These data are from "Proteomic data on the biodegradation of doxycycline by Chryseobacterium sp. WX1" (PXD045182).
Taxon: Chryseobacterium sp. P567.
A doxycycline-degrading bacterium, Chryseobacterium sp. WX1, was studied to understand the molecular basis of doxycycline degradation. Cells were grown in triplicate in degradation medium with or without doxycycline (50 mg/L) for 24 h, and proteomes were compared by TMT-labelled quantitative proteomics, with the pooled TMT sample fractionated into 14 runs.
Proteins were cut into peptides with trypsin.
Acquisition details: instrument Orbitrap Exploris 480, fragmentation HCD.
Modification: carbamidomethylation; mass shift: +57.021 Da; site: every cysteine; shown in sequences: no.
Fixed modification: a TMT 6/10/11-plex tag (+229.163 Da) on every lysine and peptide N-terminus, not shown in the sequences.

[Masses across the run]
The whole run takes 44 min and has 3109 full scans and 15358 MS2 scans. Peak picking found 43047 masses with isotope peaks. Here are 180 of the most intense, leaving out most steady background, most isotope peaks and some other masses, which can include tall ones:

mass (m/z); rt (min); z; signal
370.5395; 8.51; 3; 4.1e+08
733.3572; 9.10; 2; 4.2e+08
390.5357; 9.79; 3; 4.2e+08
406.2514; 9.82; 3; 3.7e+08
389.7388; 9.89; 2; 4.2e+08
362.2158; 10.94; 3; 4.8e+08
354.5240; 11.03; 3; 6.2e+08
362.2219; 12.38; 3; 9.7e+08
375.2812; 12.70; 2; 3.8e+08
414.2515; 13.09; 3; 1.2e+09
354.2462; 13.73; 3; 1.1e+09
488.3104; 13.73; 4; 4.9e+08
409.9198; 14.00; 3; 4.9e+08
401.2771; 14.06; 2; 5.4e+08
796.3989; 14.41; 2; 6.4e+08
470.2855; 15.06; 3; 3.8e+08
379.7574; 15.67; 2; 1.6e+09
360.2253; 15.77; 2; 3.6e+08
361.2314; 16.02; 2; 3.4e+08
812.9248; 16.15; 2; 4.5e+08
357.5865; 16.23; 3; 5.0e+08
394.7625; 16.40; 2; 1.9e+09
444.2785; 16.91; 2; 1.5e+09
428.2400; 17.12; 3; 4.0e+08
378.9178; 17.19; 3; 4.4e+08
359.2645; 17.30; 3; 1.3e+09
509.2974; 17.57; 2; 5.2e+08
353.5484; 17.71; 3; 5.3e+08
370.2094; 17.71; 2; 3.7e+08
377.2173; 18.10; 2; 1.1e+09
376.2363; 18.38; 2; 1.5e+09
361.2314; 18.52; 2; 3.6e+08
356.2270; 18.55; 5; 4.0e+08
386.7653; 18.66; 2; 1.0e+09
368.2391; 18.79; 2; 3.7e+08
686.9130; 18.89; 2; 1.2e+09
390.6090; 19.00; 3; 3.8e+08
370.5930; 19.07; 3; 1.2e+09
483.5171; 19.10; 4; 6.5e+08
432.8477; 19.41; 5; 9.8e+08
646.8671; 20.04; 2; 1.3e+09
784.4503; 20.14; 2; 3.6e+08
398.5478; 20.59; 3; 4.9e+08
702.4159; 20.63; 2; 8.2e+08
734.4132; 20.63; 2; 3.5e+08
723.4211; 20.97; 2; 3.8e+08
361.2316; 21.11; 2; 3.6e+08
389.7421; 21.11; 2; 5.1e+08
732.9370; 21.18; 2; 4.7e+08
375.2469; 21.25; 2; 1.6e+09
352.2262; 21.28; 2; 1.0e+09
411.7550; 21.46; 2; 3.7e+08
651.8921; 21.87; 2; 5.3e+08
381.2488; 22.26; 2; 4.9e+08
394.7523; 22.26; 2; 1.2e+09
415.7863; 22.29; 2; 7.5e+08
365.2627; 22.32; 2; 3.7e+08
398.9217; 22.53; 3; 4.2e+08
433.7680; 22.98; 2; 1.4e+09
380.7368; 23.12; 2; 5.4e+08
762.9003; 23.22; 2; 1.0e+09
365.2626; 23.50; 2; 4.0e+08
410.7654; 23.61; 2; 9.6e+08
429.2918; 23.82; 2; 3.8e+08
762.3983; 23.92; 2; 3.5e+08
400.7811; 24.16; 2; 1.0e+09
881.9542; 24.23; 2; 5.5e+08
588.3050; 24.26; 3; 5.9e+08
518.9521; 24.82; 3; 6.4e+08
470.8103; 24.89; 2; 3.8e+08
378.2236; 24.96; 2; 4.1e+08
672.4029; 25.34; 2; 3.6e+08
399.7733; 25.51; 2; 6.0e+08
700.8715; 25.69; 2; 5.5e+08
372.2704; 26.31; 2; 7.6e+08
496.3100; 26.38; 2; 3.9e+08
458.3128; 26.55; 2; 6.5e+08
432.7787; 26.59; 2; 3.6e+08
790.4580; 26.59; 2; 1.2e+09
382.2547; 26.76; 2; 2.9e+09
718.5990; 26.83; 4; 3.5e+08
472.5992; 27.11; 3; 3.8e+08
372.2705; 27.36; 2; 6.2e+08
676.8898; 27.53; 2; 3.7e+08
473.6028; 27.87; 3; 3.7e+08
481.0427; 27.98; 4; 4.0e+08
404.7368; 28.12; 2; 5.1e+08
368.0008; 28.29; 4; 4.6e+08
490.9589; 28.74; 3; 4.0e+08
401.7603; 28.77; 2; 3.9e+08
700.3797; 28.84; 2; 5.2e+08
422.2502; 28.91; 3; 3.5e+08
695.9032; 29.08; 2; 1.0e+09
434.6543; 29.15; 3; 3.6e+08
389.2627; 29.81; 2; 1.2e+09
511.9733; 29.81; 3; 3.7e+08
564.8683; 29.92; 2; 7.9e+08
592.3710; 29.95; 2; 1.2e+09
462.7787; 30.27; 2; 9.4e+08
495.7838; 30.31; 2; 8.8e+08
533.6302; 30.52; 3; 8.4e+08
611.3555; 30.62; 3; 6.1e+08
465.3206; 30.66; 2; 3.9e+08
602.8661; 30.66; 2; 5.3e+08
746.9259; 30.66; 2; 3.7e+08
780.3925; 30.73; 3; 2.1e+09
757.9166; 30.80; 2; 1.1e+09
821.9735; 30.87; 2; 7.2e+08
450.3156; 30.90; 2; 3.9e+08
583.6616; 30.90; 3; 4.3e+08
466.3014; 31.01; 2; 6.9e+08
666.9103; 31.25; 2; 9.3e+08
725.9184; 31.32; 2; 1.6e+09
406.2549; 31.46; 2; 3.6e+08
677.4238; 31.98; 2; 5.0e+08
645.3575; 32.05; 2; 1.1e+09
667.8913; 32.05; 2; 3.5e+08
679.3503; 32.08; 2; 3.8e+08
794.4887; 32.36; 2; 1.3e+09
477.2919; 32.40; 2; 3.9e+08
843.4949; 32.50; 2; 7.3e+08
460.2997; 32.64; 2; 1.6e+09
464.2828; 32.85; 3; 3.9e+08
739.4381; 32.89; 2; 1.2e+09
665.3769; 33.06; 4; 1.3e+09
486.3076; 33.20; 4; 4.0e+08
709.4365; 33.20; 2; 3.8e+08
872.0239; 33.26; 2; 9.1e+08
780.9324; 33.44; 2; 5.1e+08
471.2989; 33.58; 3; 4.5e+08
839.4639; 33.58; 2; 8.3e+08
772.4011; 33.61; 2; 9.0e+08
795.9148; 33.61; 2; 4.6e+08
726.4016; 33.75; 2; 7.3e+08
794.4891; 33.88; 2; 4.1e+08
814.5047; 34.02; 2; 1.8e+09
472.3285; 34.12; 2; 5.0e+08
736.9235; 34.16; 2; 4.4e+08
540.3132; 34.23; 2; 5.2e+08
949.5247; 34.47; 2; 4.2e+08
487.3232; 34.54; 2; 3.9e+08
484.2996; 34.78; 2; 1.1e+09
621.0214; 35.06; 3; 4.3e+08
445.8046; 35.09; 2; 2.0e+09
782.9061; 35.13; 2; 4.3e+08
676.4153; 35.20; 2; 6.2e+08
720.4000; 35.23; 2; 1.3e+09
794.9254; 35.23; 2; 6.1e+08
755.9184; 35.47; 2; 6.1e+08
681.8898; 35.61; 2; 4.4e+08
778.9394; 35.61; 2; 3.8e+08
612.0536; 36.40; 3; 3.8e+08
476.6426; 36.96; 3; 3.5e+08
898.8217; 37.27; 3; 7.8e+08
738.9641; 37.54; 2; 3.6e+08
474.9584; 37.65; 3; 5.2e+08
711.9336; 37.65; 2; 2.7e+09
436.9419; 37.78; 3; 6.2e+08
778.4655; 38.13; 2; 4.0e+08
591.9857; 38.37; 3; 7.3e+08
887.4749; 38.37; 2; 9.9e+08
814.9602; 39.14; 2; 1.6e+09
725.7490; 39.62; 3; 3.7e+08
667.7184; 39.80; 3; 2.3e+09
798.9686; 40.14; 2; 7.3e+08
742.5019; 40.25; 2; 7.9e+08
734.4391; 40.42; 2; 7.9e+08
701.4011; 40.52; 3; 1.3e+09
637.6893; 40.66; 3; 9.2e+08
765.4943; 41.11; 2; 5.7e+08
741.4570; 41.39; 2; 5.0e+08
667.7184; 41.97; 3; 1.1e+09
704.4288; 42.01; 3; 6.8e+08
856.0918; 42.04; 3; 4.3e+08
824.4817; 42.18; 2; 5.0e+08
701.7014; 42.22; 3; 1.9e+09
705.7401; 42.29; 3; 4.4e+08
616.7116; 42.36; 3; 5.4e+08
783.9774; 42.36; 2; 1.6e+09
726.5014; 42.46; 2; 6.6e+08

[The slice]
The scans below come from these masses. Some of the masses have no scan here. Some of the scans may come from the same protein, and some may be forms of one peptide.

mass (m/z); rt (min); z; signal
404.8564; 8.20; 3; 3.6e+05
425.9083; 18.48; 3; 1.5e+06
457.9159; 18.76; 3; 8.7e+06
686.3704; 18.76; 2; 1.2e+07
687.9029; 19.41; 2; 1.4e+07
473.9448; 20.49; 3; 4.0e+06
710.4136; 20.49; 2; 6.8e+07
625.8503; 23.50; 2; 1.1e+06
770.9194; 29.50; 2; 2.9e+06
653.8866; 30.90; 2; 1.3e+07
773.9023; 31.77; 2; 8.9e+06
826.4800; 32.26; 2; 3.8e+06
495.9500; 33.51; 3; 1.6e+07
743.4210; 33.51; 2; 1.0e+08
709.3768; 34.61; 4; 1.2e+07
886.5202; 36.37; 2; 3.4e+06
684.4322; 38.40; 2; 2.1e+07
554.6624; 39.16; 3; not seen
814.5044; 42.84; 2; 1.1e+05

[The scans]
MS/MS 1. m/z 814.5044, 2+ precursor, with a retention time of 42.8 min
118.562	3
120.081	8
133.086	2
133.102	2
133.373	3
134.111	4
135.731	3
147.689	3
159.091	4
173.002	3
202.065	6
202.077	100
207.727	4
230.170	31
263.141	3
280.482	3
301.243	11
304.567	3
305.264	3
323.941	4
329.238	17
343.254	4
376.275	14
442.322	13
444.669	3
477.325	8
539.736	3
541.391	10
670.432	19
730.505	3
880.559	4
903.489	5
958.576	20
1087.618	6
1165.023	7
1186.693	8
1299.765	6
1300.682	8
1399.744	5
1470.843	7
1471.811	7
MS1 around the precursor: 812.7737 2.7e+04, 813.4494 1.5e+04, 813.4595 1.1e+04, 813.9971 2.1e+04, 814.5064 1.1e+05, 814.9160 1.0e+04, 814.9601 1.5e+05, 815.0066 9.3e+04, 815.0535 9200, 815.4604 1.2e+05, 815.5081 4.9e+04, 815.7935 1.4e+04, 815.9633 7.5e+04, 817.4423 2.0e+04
Match: VLVEPIAAETK [99%]
From: Co-chaperonin GroES (groES, A0A1Z3W4N7, Chryseobacterium indologenes)
Peak labels: 230.170 intact tag; 301.243 a1; 329.238 b1; 376.275 y1; 442.322 b2; 477.325 y2; 541.391 b3; 670.432 b4; 958.576 y7; 1087.618 y8; 1186.693 y9; 1299.765 y10

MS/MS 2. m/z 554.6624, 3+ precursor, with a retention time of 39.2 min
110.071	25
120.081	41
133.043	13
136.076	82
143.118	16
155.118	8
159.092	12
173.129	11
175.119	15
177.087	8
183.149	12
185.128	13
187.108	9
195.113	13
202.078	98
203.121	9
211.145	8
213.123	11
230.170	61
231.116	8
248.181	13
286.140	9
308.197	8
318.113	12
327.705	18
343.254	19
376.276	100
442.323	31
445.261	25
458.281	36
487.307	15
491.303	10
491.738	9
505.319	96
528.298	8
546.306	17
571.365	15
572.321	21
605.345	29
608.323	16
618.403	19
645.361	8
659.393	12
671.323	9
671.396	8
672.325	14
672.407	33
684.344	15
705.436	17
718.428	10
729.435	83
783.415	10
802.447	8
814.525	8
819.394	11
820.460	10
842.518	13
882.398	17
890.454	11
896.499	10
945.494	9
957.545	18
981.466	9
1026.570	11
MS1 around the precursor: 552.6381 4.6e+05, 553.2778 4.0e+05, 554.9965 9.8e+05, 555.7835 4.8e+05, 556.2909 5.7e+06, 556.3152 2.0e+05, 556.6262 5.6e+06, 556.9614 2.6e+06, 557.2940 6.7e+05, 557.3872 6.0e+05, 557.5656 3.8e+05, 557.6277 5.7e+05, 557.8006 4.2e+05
Match: LDLTGIDSLEK [99%]
From: DUF4290 domain-containing protein (EU348_05755, A0A411DK45, Chryseobacterium indologenes)
Peak labels: 230.170 intact tag; 286.140 internal-GID; 343.254 b1; 376.276 y1; 458.281 b2; 487.307 y2-H2O; 505.319 y2; 546.306 y8^2; 571.365 b3; 618.403 y3; 672.407 b4; 705.436 y4; 729.435 b5; 802.447 y5-H2O; 814.525 a6; 820.460 y5; 842.518 b6; 957.545 b7; 1026.570 b8-H2O

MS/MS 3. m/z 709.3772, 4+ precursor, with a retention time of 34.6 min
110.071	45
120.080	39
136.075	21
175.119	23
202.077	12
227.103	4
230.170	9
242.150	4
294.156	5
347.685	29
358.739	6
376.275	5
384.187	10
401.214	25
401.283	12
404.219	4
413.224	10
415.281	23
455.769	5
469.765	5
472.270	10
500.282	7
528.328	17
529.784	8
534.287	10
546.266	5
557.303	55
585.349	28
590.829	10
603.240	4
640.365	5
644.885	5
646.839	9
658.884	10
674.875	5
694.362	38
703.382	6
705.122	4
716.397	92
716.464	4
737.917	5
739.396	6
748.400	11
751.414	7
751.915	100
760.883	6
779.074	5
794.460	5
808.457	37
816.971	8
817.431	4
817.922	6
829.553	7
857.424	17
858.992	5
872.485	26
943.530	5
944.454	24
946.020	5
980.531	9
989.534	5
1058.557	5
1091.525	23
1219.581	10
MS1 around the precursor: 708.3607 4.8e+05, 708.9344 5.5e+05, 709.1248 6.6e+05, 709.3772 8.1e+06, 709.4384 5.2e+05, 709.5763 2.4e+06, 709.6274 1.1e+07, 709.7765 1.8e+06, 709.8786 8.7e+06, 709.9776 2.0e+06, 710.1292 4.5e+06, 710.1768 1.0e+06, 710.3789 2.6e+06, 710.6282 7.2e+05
Match: EKLPENFDALQFSYHGVPER [99%]
From: Ferrochelatase (hemH, A0A411DK68, Chryseobacterium indologenes)
Peak labels: 110.071 imm(H); 120.080 imm(F); 136.075 imm(Y); 175.119 y1; 227.103 internal-PE; 230.170 intact tag; 242.150 internal-LQ; 294.156 internal-HGV; 347.685 y6^2; 358.739 b2^2; 384.187 y3-NH3; 401.214 y3; 415.281 b3^2; 500.282 y4; 528.328 b5^2; 546.266 y9^2; 557.303 y5; 585.349 b6^2; 603.240 internal-PENFD; 658.884 b7^2; 694.362 y6; 705.122 prec-NH3^4; 716.397 b8^2; 716.464 b2; 751.915 b9^2; 779.074 b16^3; 808.457 b10^2; 829.553 b3; 857.424 y7; 872.485 b11^2; 944.454 y8; 946.020 b12^2; 980.531 b13-H2O^2; 989.534 b13^2; 1091.525 y9; 1219.581 y10

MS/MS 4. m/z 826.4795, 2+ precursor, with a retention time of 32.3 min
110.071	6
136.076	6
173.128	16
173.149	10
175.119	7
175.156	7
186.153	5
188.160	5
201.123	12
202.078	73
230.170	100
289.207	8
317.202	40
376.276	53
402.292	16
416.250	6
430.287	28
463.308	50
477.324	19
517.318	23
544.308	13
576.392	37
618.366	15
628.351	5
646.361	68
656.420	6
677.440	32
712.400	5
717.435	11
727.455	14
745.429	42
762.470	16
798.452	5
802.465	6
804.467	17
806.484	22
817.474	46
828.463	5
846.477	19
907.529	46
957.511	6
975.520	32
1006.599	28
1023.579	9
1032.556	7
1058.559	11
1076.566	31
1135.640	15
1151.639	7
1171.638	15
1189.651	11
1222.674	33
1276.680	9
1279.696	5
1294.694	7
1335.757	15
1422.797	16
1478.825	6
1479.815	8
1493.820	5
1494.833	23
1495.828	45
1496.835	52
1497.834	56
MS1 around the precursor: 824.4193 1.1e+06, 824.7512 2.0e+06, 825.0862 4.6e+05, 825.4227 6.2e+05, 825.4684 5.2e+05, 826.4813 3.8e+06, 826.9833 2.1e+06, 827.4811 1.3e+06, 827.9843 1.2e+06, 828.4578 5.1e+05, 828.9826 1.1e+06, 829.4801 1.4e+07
Match: SLSEVTETISK [99%]
From: Efflux RND transporter permease subunit (EU348_05800, A0A411DK41, Chryseobacterium indologenes)
Peak labels: 173.128 internal-LS-CO; 201.123 internal-LS; 230.170 intact tag; 289.207 a1; 317.202 b1; 376.276 y1; 402.292 a2; 430.287 b2; 463.308 y2; 517.318 b3; 576.392 y3; 618.366 a4; 628.351 b4-H2O; 646.361 b4; 677.440 y4; 717.435 a5; 745.429 b5; 806.484 y5; 817.474 prec-H2O^2; 828.463 b6-H2O; 846.477 b6; 907.529 y6; 957.511 b7-H2O; 975.520 b7; 1006.599 y7; 1058.559 b8-H2O; 1076.566 b8; 1135.640 y8; 1171.638 b9-H2O; 1189.651 b9; 1222.674 y9; 1276.680 b10; 1335.757 y10

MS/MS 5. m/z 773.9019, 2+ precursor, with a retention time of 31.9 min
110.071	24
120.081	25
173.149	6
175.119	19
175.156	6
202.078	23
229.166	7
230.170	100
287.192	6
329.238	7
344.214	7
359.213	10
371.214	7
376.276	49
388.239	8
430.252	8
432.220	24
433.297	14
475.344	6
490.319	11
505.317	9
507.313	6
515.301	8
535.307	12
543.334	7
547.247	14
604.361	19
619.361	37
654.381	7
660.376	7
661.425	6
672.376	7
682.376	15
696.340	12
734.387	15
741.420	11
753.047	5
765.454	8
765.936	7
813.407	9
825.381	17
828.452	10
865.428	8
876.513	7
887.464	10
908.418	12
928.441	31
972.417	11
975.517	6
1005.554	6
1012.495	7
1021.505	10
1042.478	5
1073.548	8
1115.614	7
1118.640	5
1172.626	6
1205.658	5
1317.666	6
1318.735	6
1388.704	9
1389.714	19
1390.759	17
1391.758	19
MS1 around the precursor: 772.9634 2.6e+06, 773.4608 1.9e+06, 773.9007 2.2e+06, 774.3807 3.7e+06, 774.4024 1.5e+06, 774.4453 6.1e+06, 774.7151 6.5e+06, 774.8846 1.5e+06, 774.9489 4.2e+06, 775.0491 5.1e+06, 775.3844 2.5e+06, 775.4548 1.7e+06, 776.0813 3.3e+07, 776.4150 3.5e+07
Match: GTFFMN[+0.9840]NEK [99%]
From: PorT protein (AOB46_05360, A0A0N0IXJ1, Chryseobacterium indologenes)
Peak labels: 120.081 imm(F); 230.170 intact tag; 287.192 b1; 376.276 y1; 388.239 b2; 505.317 y2; 507.313 a3; 535.307 b3; 619.361 y3; 654.381 a4; 682.376 b4; 734.387 y4; 865.428 y5; 928.441 b6; 1012.495 y6; 1042.478 b7

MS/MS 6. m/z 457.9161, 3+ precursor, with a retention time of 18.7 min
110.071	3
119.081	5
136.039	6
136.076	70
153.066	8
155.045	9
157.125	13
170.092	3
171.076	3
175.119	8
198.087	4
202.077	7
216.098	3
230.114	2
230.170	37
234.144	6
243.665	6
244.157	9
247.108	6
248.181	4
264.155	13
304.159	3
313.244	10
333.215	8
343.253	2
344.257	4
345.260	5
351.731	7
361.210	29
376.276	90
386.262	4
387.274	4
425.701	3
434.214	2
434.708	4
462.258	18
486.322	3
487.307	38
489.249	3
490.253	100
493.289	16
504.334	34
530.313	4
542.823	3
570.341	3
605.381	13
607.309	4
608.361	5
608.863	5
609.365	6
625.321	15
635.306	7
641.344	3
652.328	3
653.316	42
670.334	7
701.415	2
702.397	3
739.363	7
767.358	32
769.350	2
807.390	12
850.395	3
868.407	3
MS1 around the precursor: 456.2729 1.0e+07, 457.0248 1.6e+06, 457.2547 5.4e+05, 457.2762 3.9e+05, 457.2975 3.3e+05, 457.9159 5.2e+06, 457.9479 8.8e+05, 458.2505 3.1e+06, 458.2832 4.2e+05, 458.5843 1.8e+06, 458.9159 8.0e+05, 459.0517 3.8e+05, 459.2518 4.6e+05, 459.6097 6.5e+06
Match: MEYNTQK [95%]
From: DUF4290 domain-containing protein (EU348_05755, A0A411DK45, Chryseobacterium indologenes)
Peak labels: 136.076 imm(Y); 198.087 internal-NT-H2O; 216.098 internal-NT; 230.114 internal-TQ; 230.170 intact tag; 244.157 y2-NH3^2; 333.215 a1; 361.210 b1; 376.276 y1; 462.258 a2; 486.322 y2-H2O; 487.307 y2-NH3; 490.253 b2; 504.334 y2; 605.381 y3; 625.321 a3; 635.306 b3-H2O; 653.316 b3; 701.415 y4-H2O; 702.397 y4-NH3; 739.363 a4; 767.358 b4; 850.395 b5-H2O; 868.407 b5

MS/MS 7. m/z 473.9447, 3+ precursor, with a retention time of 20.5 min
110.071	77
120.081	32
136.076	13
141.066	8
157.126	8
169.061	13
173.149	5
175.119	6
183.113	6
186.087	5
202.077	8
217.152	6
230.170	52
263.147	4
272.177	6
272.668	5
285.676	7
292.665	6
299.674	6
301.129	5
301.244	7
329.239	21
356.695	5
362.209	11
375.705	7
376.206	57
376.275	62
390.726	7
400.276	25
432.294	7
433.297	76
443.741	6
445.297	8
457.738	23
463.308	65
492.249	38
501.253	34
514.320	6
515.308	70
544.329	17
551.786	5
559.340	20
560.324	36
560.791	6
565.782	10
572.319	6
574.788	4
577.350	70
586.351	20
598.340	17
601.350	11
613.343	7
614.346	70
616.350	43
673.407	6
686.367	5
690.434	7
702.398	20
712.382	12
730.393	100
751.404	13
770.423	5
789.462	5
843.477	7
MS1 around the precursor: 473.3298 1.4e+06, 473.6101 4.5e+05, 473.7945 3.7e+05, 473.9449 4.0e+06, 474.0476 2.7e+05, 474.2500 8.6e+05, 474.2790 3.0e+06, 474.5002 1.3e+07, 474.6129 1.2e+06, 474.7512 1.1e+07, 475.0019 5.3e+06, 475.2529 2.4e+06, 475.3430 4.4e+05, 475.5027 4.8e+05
Match: VADTNLNSK [99%]
From: Ferritin-like domain-containing protein (EU348_22210, A0A411DTP0, Chryseobacterium indologenes)
Peak labels: 230.170 intact tag; 301.244 a1; 329.239 b1; 376.275 y1; 400.276 b2; 445.297 y2-H2O; 463.308 y2; 559.340 y3-H2O; 560.324 y3-NH3; 577.350 y3; 598.340 b4-H2O; 616.350 b4; 673.407 y4-NH3; 690.434 y4; 702.398 a5; 712.382 b5-H2O; 730.393 b5; 843.477 b6

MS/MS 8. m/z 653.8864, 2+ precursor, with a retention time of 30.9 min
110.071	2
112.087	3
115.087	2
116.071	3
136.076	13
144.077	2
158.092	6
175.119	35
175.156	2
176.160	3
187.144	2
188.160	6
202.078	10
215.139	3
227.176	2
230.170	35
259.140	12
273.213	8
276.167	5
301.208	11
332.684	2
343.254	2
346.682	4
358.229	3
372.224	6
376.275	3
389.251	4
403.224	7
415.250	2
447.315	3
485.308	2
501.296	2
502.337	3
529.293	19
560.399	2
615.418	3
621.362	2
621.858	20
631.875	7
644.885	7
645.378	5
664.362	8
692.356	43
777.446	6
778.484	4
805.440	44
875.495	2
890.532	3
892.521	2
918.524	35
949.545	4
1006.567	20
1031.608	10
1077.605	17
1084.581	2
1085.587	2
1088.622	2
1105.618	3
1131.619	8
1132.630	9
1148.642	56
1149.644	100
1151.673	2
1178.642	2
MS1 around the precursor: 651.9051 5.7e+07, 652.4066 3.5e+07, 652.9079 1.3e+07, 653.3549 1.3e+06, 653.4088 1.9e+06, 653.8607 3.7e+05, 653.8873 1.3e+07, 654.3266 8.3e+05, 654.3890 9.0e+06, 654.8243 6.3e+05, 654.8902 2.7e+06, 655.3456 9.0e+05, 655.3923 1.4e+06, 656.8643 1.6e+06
Match: AGGNYLLITR [99%]
From: Uncharacterized protein (EG352_12300, A0A1Z3W4X7, Chryseobacterium indologenes)
Peak labels: 112.087 imm(R-NH3); 136.076 imm(Y); 158.092 y1-NH3; 175.119 y1; 187.144 internal-IT-CO; 215.139 internal-IT; 227.176 internal-LL; 230.170 intact tag; 259.140 y2-NH3; 273.213 a1; 276.167 y2; 301.208 b1; 358.229 b2; 372.224 y3-NH3; 389.251 y3; 415.250 b3; 485.308 y4-NH3; 501.296 a4; 502.337 y4; 529.293 b4; 615.418 y5; 644.885 prec-H2O^2; 645.378 prec-NH3^2; 664.362 a5; 692.356 b5; 777.446 a6; 778.484 y6; 805.440 b6; 875.495 y7-NH3; 890.532 a7; 892.521 y7; 918.524 b7; 949.545 y8; 1006.567 y9; 1031.608 b8

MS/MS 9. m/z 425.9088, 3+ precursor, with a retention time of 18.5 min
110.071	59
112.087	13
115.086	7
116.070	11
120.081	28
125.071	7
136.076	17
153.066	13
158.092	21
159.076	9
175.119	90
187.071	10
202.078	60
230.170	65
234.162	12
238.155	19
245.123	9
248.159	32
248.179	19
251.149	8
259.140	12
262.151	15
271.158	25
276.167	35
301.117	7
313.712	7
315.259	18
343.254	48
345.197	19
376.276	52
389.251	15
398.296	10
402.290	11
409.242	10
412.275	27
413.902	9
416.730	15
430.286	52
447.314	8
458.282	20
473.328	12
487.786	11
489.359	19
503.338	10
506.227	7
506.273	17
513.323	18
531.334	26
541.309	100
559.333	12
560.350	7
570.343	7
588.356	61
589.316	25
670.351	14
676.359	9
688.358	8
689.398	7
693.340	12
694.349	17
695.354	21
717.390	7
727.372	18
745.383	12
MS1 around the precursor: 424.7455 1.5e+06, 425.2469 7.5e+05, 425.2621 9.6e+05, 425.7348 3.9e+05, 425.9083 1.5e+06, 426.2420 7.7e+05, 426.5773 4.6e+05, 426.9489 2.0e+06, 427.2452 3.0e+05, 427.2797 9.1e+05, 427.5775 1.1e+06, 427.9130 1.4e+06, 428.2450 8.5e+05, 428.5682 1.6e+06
Match: LSTGEST[-18.0106]ITR [50%]; alternatively LSTGES[-18.0106]TITR [35%]
Localization is not certain.
From: Efflux RND transporter permease subunit (EU348_05800, A0A411DK41, Chryseobacterium indologenes)
Peak labels for the leading candidate: 112.087 imm(R-NH3); 158.092 y1-NH3; 159.076 internal-TG; 175.119 y1; 187.071 internal-GE; 230.170 intact tag; 259.140 y2-NH3; 271.158 y5-H2O^2; 276.167 y2; 315.259 a1; 343.254 b1; 389.251 y3; 402.290 a2; 412.275 b2-H2O; 430.286 b2; 503.338 a3; 513.323 b3-H2O; 531.334 b3; 541.309 y5-H2O; 570.343 b4-H2O; 588.356 b4; 670.351 y6-H2O; 688.358 y6; 727.372 y7-H2O; 745.383 y7

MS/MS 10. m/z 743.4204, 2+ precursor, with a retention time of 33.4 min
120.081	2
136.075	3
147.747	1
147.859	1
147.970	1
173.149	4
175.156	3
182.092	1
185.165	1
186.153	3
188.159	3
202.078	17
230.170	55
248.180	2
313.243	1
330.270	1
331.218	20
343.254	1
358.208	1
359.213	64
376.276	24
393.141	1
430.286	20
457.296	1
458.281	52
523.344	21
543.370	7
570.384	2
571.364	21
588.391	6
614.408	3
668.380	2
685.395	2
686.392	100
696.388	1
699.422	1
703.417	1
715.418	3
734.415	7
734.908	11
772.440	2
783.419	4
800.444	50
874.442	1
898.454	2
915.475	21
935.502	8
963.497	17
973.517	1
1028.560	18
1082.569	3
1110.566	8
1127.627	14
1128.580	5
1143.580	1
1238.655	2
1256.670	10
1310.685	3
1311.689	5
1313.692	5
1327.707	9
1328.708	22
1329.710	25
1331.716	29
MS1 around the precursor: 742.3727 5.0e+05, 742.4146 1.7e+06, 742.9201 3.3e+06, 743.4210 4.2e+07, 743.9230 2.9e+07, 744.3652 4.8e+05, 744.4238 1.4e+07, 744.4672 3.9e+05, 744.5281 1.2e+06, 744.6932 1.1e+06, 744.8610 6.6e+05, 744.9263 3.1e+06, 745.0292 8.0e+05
Match: Q[+0.9840]VIDNYFK [99%]
From: a variant or close relative of DUF4292 domain-containing protein (EU348_05575, A0A411DJZ7, Chryseobacterium indologenes)
Peak labels: 120.081 imm(F); 136.075 imm(Y); 230.170 intact tag; 331.218 a1; 359.213 b1; 376.276 y1; 393.141 internal-DNY; 430.286 a2; 458.281 b2; 523.344 y2; 543.370 a3; 571.364 b3; 668.380 b4-H2O; 686.392 b4; 734.415 prec-H2O^2; 734.908 prec-NH3^2; 898.454 y5-NH3; 915.475 y5; 935.502 a6; 963.497 b6; 1028.560 y6; 1082.569 a7; 1110.566 b7; 1127.627 y7

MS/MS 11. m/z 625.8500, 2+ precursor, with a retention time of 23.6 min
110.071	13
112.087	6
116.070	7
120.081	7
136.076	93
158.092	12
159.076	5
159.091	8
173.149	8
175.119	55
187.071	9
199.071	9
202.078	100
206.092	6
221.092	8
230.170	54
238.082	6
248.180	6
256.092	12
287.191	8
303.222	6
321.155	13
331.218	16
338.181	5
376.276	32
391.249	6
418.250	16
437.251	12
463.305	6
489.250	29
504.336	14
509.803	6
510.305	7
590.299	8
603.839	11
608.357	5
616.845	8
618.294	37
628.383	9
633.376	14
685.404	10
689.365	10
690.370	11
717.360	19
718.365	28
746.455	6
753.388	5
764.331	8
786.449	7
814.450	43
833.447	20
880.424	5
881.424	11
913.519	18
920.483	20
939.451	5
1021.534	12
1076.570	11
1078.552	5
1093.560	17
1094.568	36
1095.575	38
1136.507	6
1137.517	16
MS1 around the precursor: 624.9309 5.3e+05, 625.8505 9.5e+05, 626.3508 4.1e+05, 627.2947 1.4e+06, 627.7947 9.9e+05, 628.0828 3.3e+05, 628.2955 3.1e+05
Match: TSPIGEVYR [99%]
From: Efflux RND transporter permease subunit (EU348_05800, A0A411DK41, Chryseobacterium indologenes)
Peak labels: 112.087 imm(R-NH3); 136.076 imm(Y); 158.092 y1-NH3; 175.119 y1; 230.170 intact tag; 303.222 a1; 321.155 y2-NH3; 331.218 b1; 338.181 y2; 418.250 b2; 437.251 y3; 616.845 prec-H2O^2; 628.383 b4; 685.404 b5; 814.450 b6; 833.447 y7; 913.519 b7; 920.483 y8

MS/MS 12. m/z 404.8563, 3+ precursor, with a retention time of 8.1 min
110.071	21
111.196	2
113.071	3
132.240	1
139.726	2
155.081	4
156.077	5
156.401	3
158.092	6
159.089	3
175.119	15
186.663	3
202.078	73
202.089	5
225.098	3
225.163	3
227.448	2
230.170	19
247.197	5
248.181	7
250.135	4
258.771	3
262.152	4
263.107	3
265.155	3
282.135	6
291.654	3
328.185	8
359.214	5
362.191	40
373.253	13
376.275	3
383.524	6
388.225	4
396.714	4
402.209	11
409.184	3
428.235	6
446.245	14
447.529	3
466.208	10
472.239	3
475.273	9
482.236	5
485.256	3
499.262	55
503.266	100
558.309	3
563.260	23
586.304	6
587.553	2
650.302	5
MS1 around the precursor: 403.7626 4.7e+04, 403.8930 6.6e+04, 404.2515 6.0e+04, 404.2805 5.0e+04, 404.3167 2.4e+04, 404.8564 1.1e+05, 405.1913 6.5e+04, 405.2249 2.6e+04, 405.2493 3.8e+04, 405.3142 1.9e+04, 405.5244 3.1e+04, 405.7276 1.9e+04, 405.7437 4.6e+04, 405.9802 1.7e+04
Match: ESGM[+15.9949]PGM[+15.9949]SR [99%]
From: Large ribosomal subunit protein bL33 (rpmG, A0A4U8VKS8, Chryseobacterium indologenes)
Peak labels: 158.092 y1-NH3; 175.119 y1; 230.170 intact tag; 250.135 y5-CH4SO^2; 262.152 y2; 282.135 y5^2; 359.214 b1; 383.524 prec-CH4SO^3; 402.209 y4-CH4SO; 409.184 y3; 428.235 b2-H2O; 446.245 b2; 466.208 y4; 475.273 a3; 485.256 b3-H2O; 499.262 y5-CH4SO; 503.266 b3; 563.260 y5; 586.304 b4-CH4SO; 650.302 b4

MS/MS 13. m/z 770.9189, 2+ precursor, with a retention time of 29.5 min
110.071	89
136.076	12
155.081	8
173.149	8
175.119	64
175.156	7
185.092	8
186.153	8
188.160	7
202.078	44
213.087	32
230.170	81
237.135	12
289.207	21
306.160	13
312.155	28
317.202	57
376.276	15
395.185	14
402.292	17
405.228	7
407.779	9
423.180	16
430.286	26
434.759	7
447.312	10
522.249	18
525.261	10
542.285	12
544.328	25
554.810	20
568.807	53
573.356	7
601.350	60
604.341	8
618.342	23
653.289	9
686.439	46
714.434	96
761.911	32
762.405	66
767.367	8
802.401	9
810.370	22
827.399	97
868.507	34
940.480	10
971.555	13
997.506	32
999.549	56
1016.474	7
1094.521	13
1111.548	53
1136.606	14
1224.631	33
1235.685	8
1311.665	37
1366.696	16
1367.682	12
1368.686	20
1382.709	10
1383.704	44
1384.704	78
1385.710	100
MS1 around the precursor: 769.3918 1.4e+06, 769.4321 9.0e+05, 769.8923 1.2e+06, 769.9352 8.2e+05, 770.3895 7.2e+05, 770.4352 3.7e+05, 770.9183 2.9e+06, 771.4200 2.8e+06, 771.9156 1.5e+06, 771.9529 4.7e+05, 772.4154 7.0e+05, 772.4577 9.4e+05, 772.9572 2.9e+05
Match: SLNGLPGMHVMR [99%]
From: Efflux RND transporter permease subunit (EU348_05800, A0A411DK41, Chryseobacterium indologenes)
Peak labels: 110.071 imm(H); 155.081 internal-PG; 175.119 y1; 230.170 intact tag; 237.135 internal-HV; 289.207 a1; 306.160 y2; 317.202 b1; 402.292 a2; 405.228 y3; 423.180 internal-PGMH; 430.286 b2; 522.249 internal-PGMHV; 525.261 y4-NH3; 542.285 y4; 544.328 b3; 568.807 b9^2; 573.356 a4; 601.350 b4; 618.342 b10^2; 653.289 internal-PGMHVM; 686.439 a5; 714.434 b5; 761.911 prec-H2O^2; 762.405 prec-NH3^2; 810.370 y7-NH3; 827.399 y7; 868.507 b7; 940.480 y8; 971.555 a8; 997.506 y9; 999.549 b8; 1094.521 y10-NH3; 1111.548 y10; 1136.606 b9; 1224.631 y11; 1235.685 b10

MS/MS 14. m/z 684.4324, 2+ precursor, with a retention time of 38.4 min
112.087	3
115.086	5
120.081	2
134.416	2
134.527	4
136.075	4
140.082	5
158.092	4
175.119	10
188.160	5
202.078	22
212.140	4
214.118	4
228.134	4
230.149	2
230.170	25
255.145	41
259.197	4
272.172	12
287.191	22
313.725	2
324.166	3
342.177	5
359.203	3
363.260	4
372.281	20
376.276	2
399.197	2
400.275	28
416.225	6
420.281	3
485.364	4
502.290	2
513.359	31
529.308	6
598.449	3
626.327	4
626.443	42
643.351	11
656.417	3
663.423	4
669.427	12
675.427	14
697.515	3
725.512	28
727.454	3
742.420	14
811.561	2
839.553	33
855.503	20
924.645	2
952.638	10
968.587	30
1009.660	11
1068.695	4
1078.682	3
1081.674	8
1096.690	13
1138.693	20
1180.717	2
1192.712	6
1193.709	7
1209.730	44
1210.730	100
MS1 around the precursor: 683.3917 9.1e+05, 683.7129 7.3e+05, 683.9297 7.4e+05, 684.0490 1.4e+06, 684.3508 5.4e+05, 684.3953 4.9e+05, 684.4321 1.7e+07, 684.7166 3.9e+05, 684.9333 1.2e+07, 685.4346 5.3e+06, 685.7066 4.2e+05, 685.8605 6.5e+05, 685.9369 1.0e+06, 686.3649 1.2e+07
Match: GILLVNLGSPR [99%]
From: Ferrochelatase (hemH, A0A411DK68, Chryseobacterium indologenes)
Peak labels: 112.087 imm(R-NH3); 158.092 y1-NH3; 175.119 y1; 214.118 internal-VN; 228.134 internal-NL; 230.170 intact tag; 255.145 y2-NH3; 259.197 a1; 272.172 y2; 287.191 b1; 342.177 y3-NH3; 359.203 y3; 372.281 a2; 399.197 y4-NH3; 400.275 b2; 416.225 y4; 485.364 a3; 513.359 b3; 529.308 y5; 598.449 a4; 626.327 y6-NH3; 626.443 b4; 643.351 y6; 675.427 prec-H2O^2; 697.515 a5; 725.512 b5; 742.420 y7; 811.561 a6; 839.553 b6; 855.503 y8; 924.645 a7; 952.638 b7; 968.587 y9; 1009.660 b8; 1068.695 a9; 1078.682 b9-H2O; 1081.674 y10; 1096.690 b9

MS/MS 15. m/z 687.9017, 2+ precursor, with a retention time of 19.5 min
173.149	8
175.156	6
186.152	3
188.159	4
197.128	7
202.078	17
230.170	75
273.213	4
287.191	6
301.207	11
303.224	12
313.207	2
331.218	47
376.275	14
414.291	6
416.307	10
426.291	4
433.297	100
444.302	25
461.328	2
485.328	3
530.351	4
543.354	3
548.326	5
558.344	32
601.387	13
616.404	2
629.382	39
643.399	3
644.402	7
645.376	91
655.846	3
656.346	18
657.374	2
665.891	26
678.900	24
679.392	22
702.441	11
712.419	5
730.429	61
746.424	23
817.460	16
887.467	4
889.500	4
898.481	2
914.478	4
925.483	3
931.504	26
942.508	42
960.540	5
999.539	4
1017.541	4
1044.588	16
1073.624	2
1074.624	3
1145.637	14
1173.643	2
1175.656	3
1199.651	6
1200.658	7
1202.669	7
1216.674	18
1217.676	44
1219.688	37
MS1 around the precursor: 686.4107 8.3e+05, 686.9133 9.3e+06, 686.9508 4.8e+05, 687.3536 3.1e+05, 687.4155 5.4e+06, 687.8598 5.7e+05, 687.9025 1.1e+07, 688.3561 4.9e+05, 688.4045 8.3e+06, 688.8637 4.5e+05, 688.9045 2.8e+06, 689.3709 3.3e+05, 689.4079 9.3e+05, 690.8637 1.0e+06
Match: TINATPDGK [99%]
From: Biopolymer transporter ExbD (EG352_12700, A0A1Z3W579, Chryseobacterium indologenes)
Peak labels: 230.170 intact tag; 303.224 a1; 331.218 b1; 376.275 y1; 416.307 a2; 426.291 b2-H2O; 433.297 y2; 444.302 b2; 530.351 a3; 548.326 y3; 558.344 b3; 601.387 a4; 629.382 b4; 645.376 y4; 678.900 prec-H2O^2; 679.392 prec-NH3^2; 712.419 b5-H2O; 730.429 b5; 746.424 y5; 817.460 y6; 914.478 y7-NH3; 925.483 b7-NH3; 931.504 y7; 942.508 b7; 999.539 b8; 1044.588 y8

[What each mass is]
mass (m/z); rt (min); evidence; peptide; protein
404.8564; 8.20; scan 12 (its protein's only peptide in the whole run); ESGM[+15.9949]PGM[+15.9949]SR; rpmG (rests on one peptide)
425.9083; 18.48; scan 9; LSTGEST[-18.0106]ITR (site uncertain); Efflux RND transporter permease subunit (A0A411DK41)
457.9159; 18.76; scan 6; MEYNTQK; DUF4290 domain-containing protein (A0A411DK45)
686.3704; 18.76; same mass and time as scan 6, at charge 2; MEYNTQK; DUF4290 domain-containing protein (A0A411DK45)
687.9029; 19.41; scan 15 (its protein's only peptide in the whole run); TINATPDGK; Biopolymer transporter ExbD (A0A1Z3W579) (rests on one peptide)
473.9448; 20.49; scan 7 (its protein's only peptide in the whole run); VADTNLNSK; Ferritin-like domain-containing protein (A0A411DTP0) (rests on one peptide)
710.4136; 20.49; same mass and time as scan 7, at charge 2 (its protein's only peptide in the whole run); VADTNLNSK; Ferritin-like domain-containing protein (A0A411DTP0) (rests on one peptide)
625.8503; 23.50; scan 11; TSPIGEVYR; Efflux RND transporter permease subunit (A0A411DK41)
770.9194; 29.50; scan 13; SLNGLPGMHVMR; Efflux RND transporter permease subunit (A0A411DK41)
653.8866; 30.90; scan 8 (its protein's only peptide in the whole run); AGGNYLLITR; Uncharacterized protein (A0A1Z3W4X7) (rests on one peptide)
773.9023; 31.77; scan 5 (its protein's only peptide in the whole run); GTFFMN[+0.9840]NEK; PorT protein (A0A0N0IXJ1) (rests on one peptide)
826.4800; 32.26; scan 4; SLSEVTETISK; Efflux RND transporter permease subunit (A0A411DK41)
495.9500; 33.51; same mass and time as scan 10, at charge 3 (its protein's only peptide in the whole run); Q[+0.9840]VIDNYFK; a variant or close relative of DUF4292 domain-containing protein (A0A411DJZ7) (rests on one peptide)
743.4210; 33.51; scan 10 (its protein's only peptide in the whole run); Q[+0.9840]VIDNYFK; a variant or close relative of DUF4292 domain-containing protein (A0A411DJZ7) (rests on one peptide)
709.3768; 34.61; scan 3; EKLPENFDALQFSYHGVPER; hemH
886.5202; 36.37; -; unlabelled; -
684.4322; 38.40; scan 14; GILLVNLGSPR; hemH
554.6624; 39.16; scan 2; LDLTGIDSLEK; DUF4290 domain-containing protein (A0A411DK45)
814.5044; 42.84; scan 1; VLVEPIAAETK; groES

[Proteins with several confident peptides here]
- Scans 2 and 6: 2 peptides of DUF4290 domain-containing protein (EU348_05755, A0A411DK45, Chryseobacterium indologenes). These scans cover residues 1-7 and 168-178 of its 220 residues.
- Scans 3 and 14: 2 peptides of Ferrochelatase (hemH, A0A411DK68, Chryseobacterium indologenes). These scans cover residues 5-15 and 175-194 of its 342 residues.
- Scans 4, 9, 11 and 13: 4 peptides of Efflux RND transporter permease subunit (EU348_05800, A0A411DK41, Chryseobacterium indologenes). These scans cover residues 71-82, 130-138, 197-207 and 795-804 of its 1031 residues.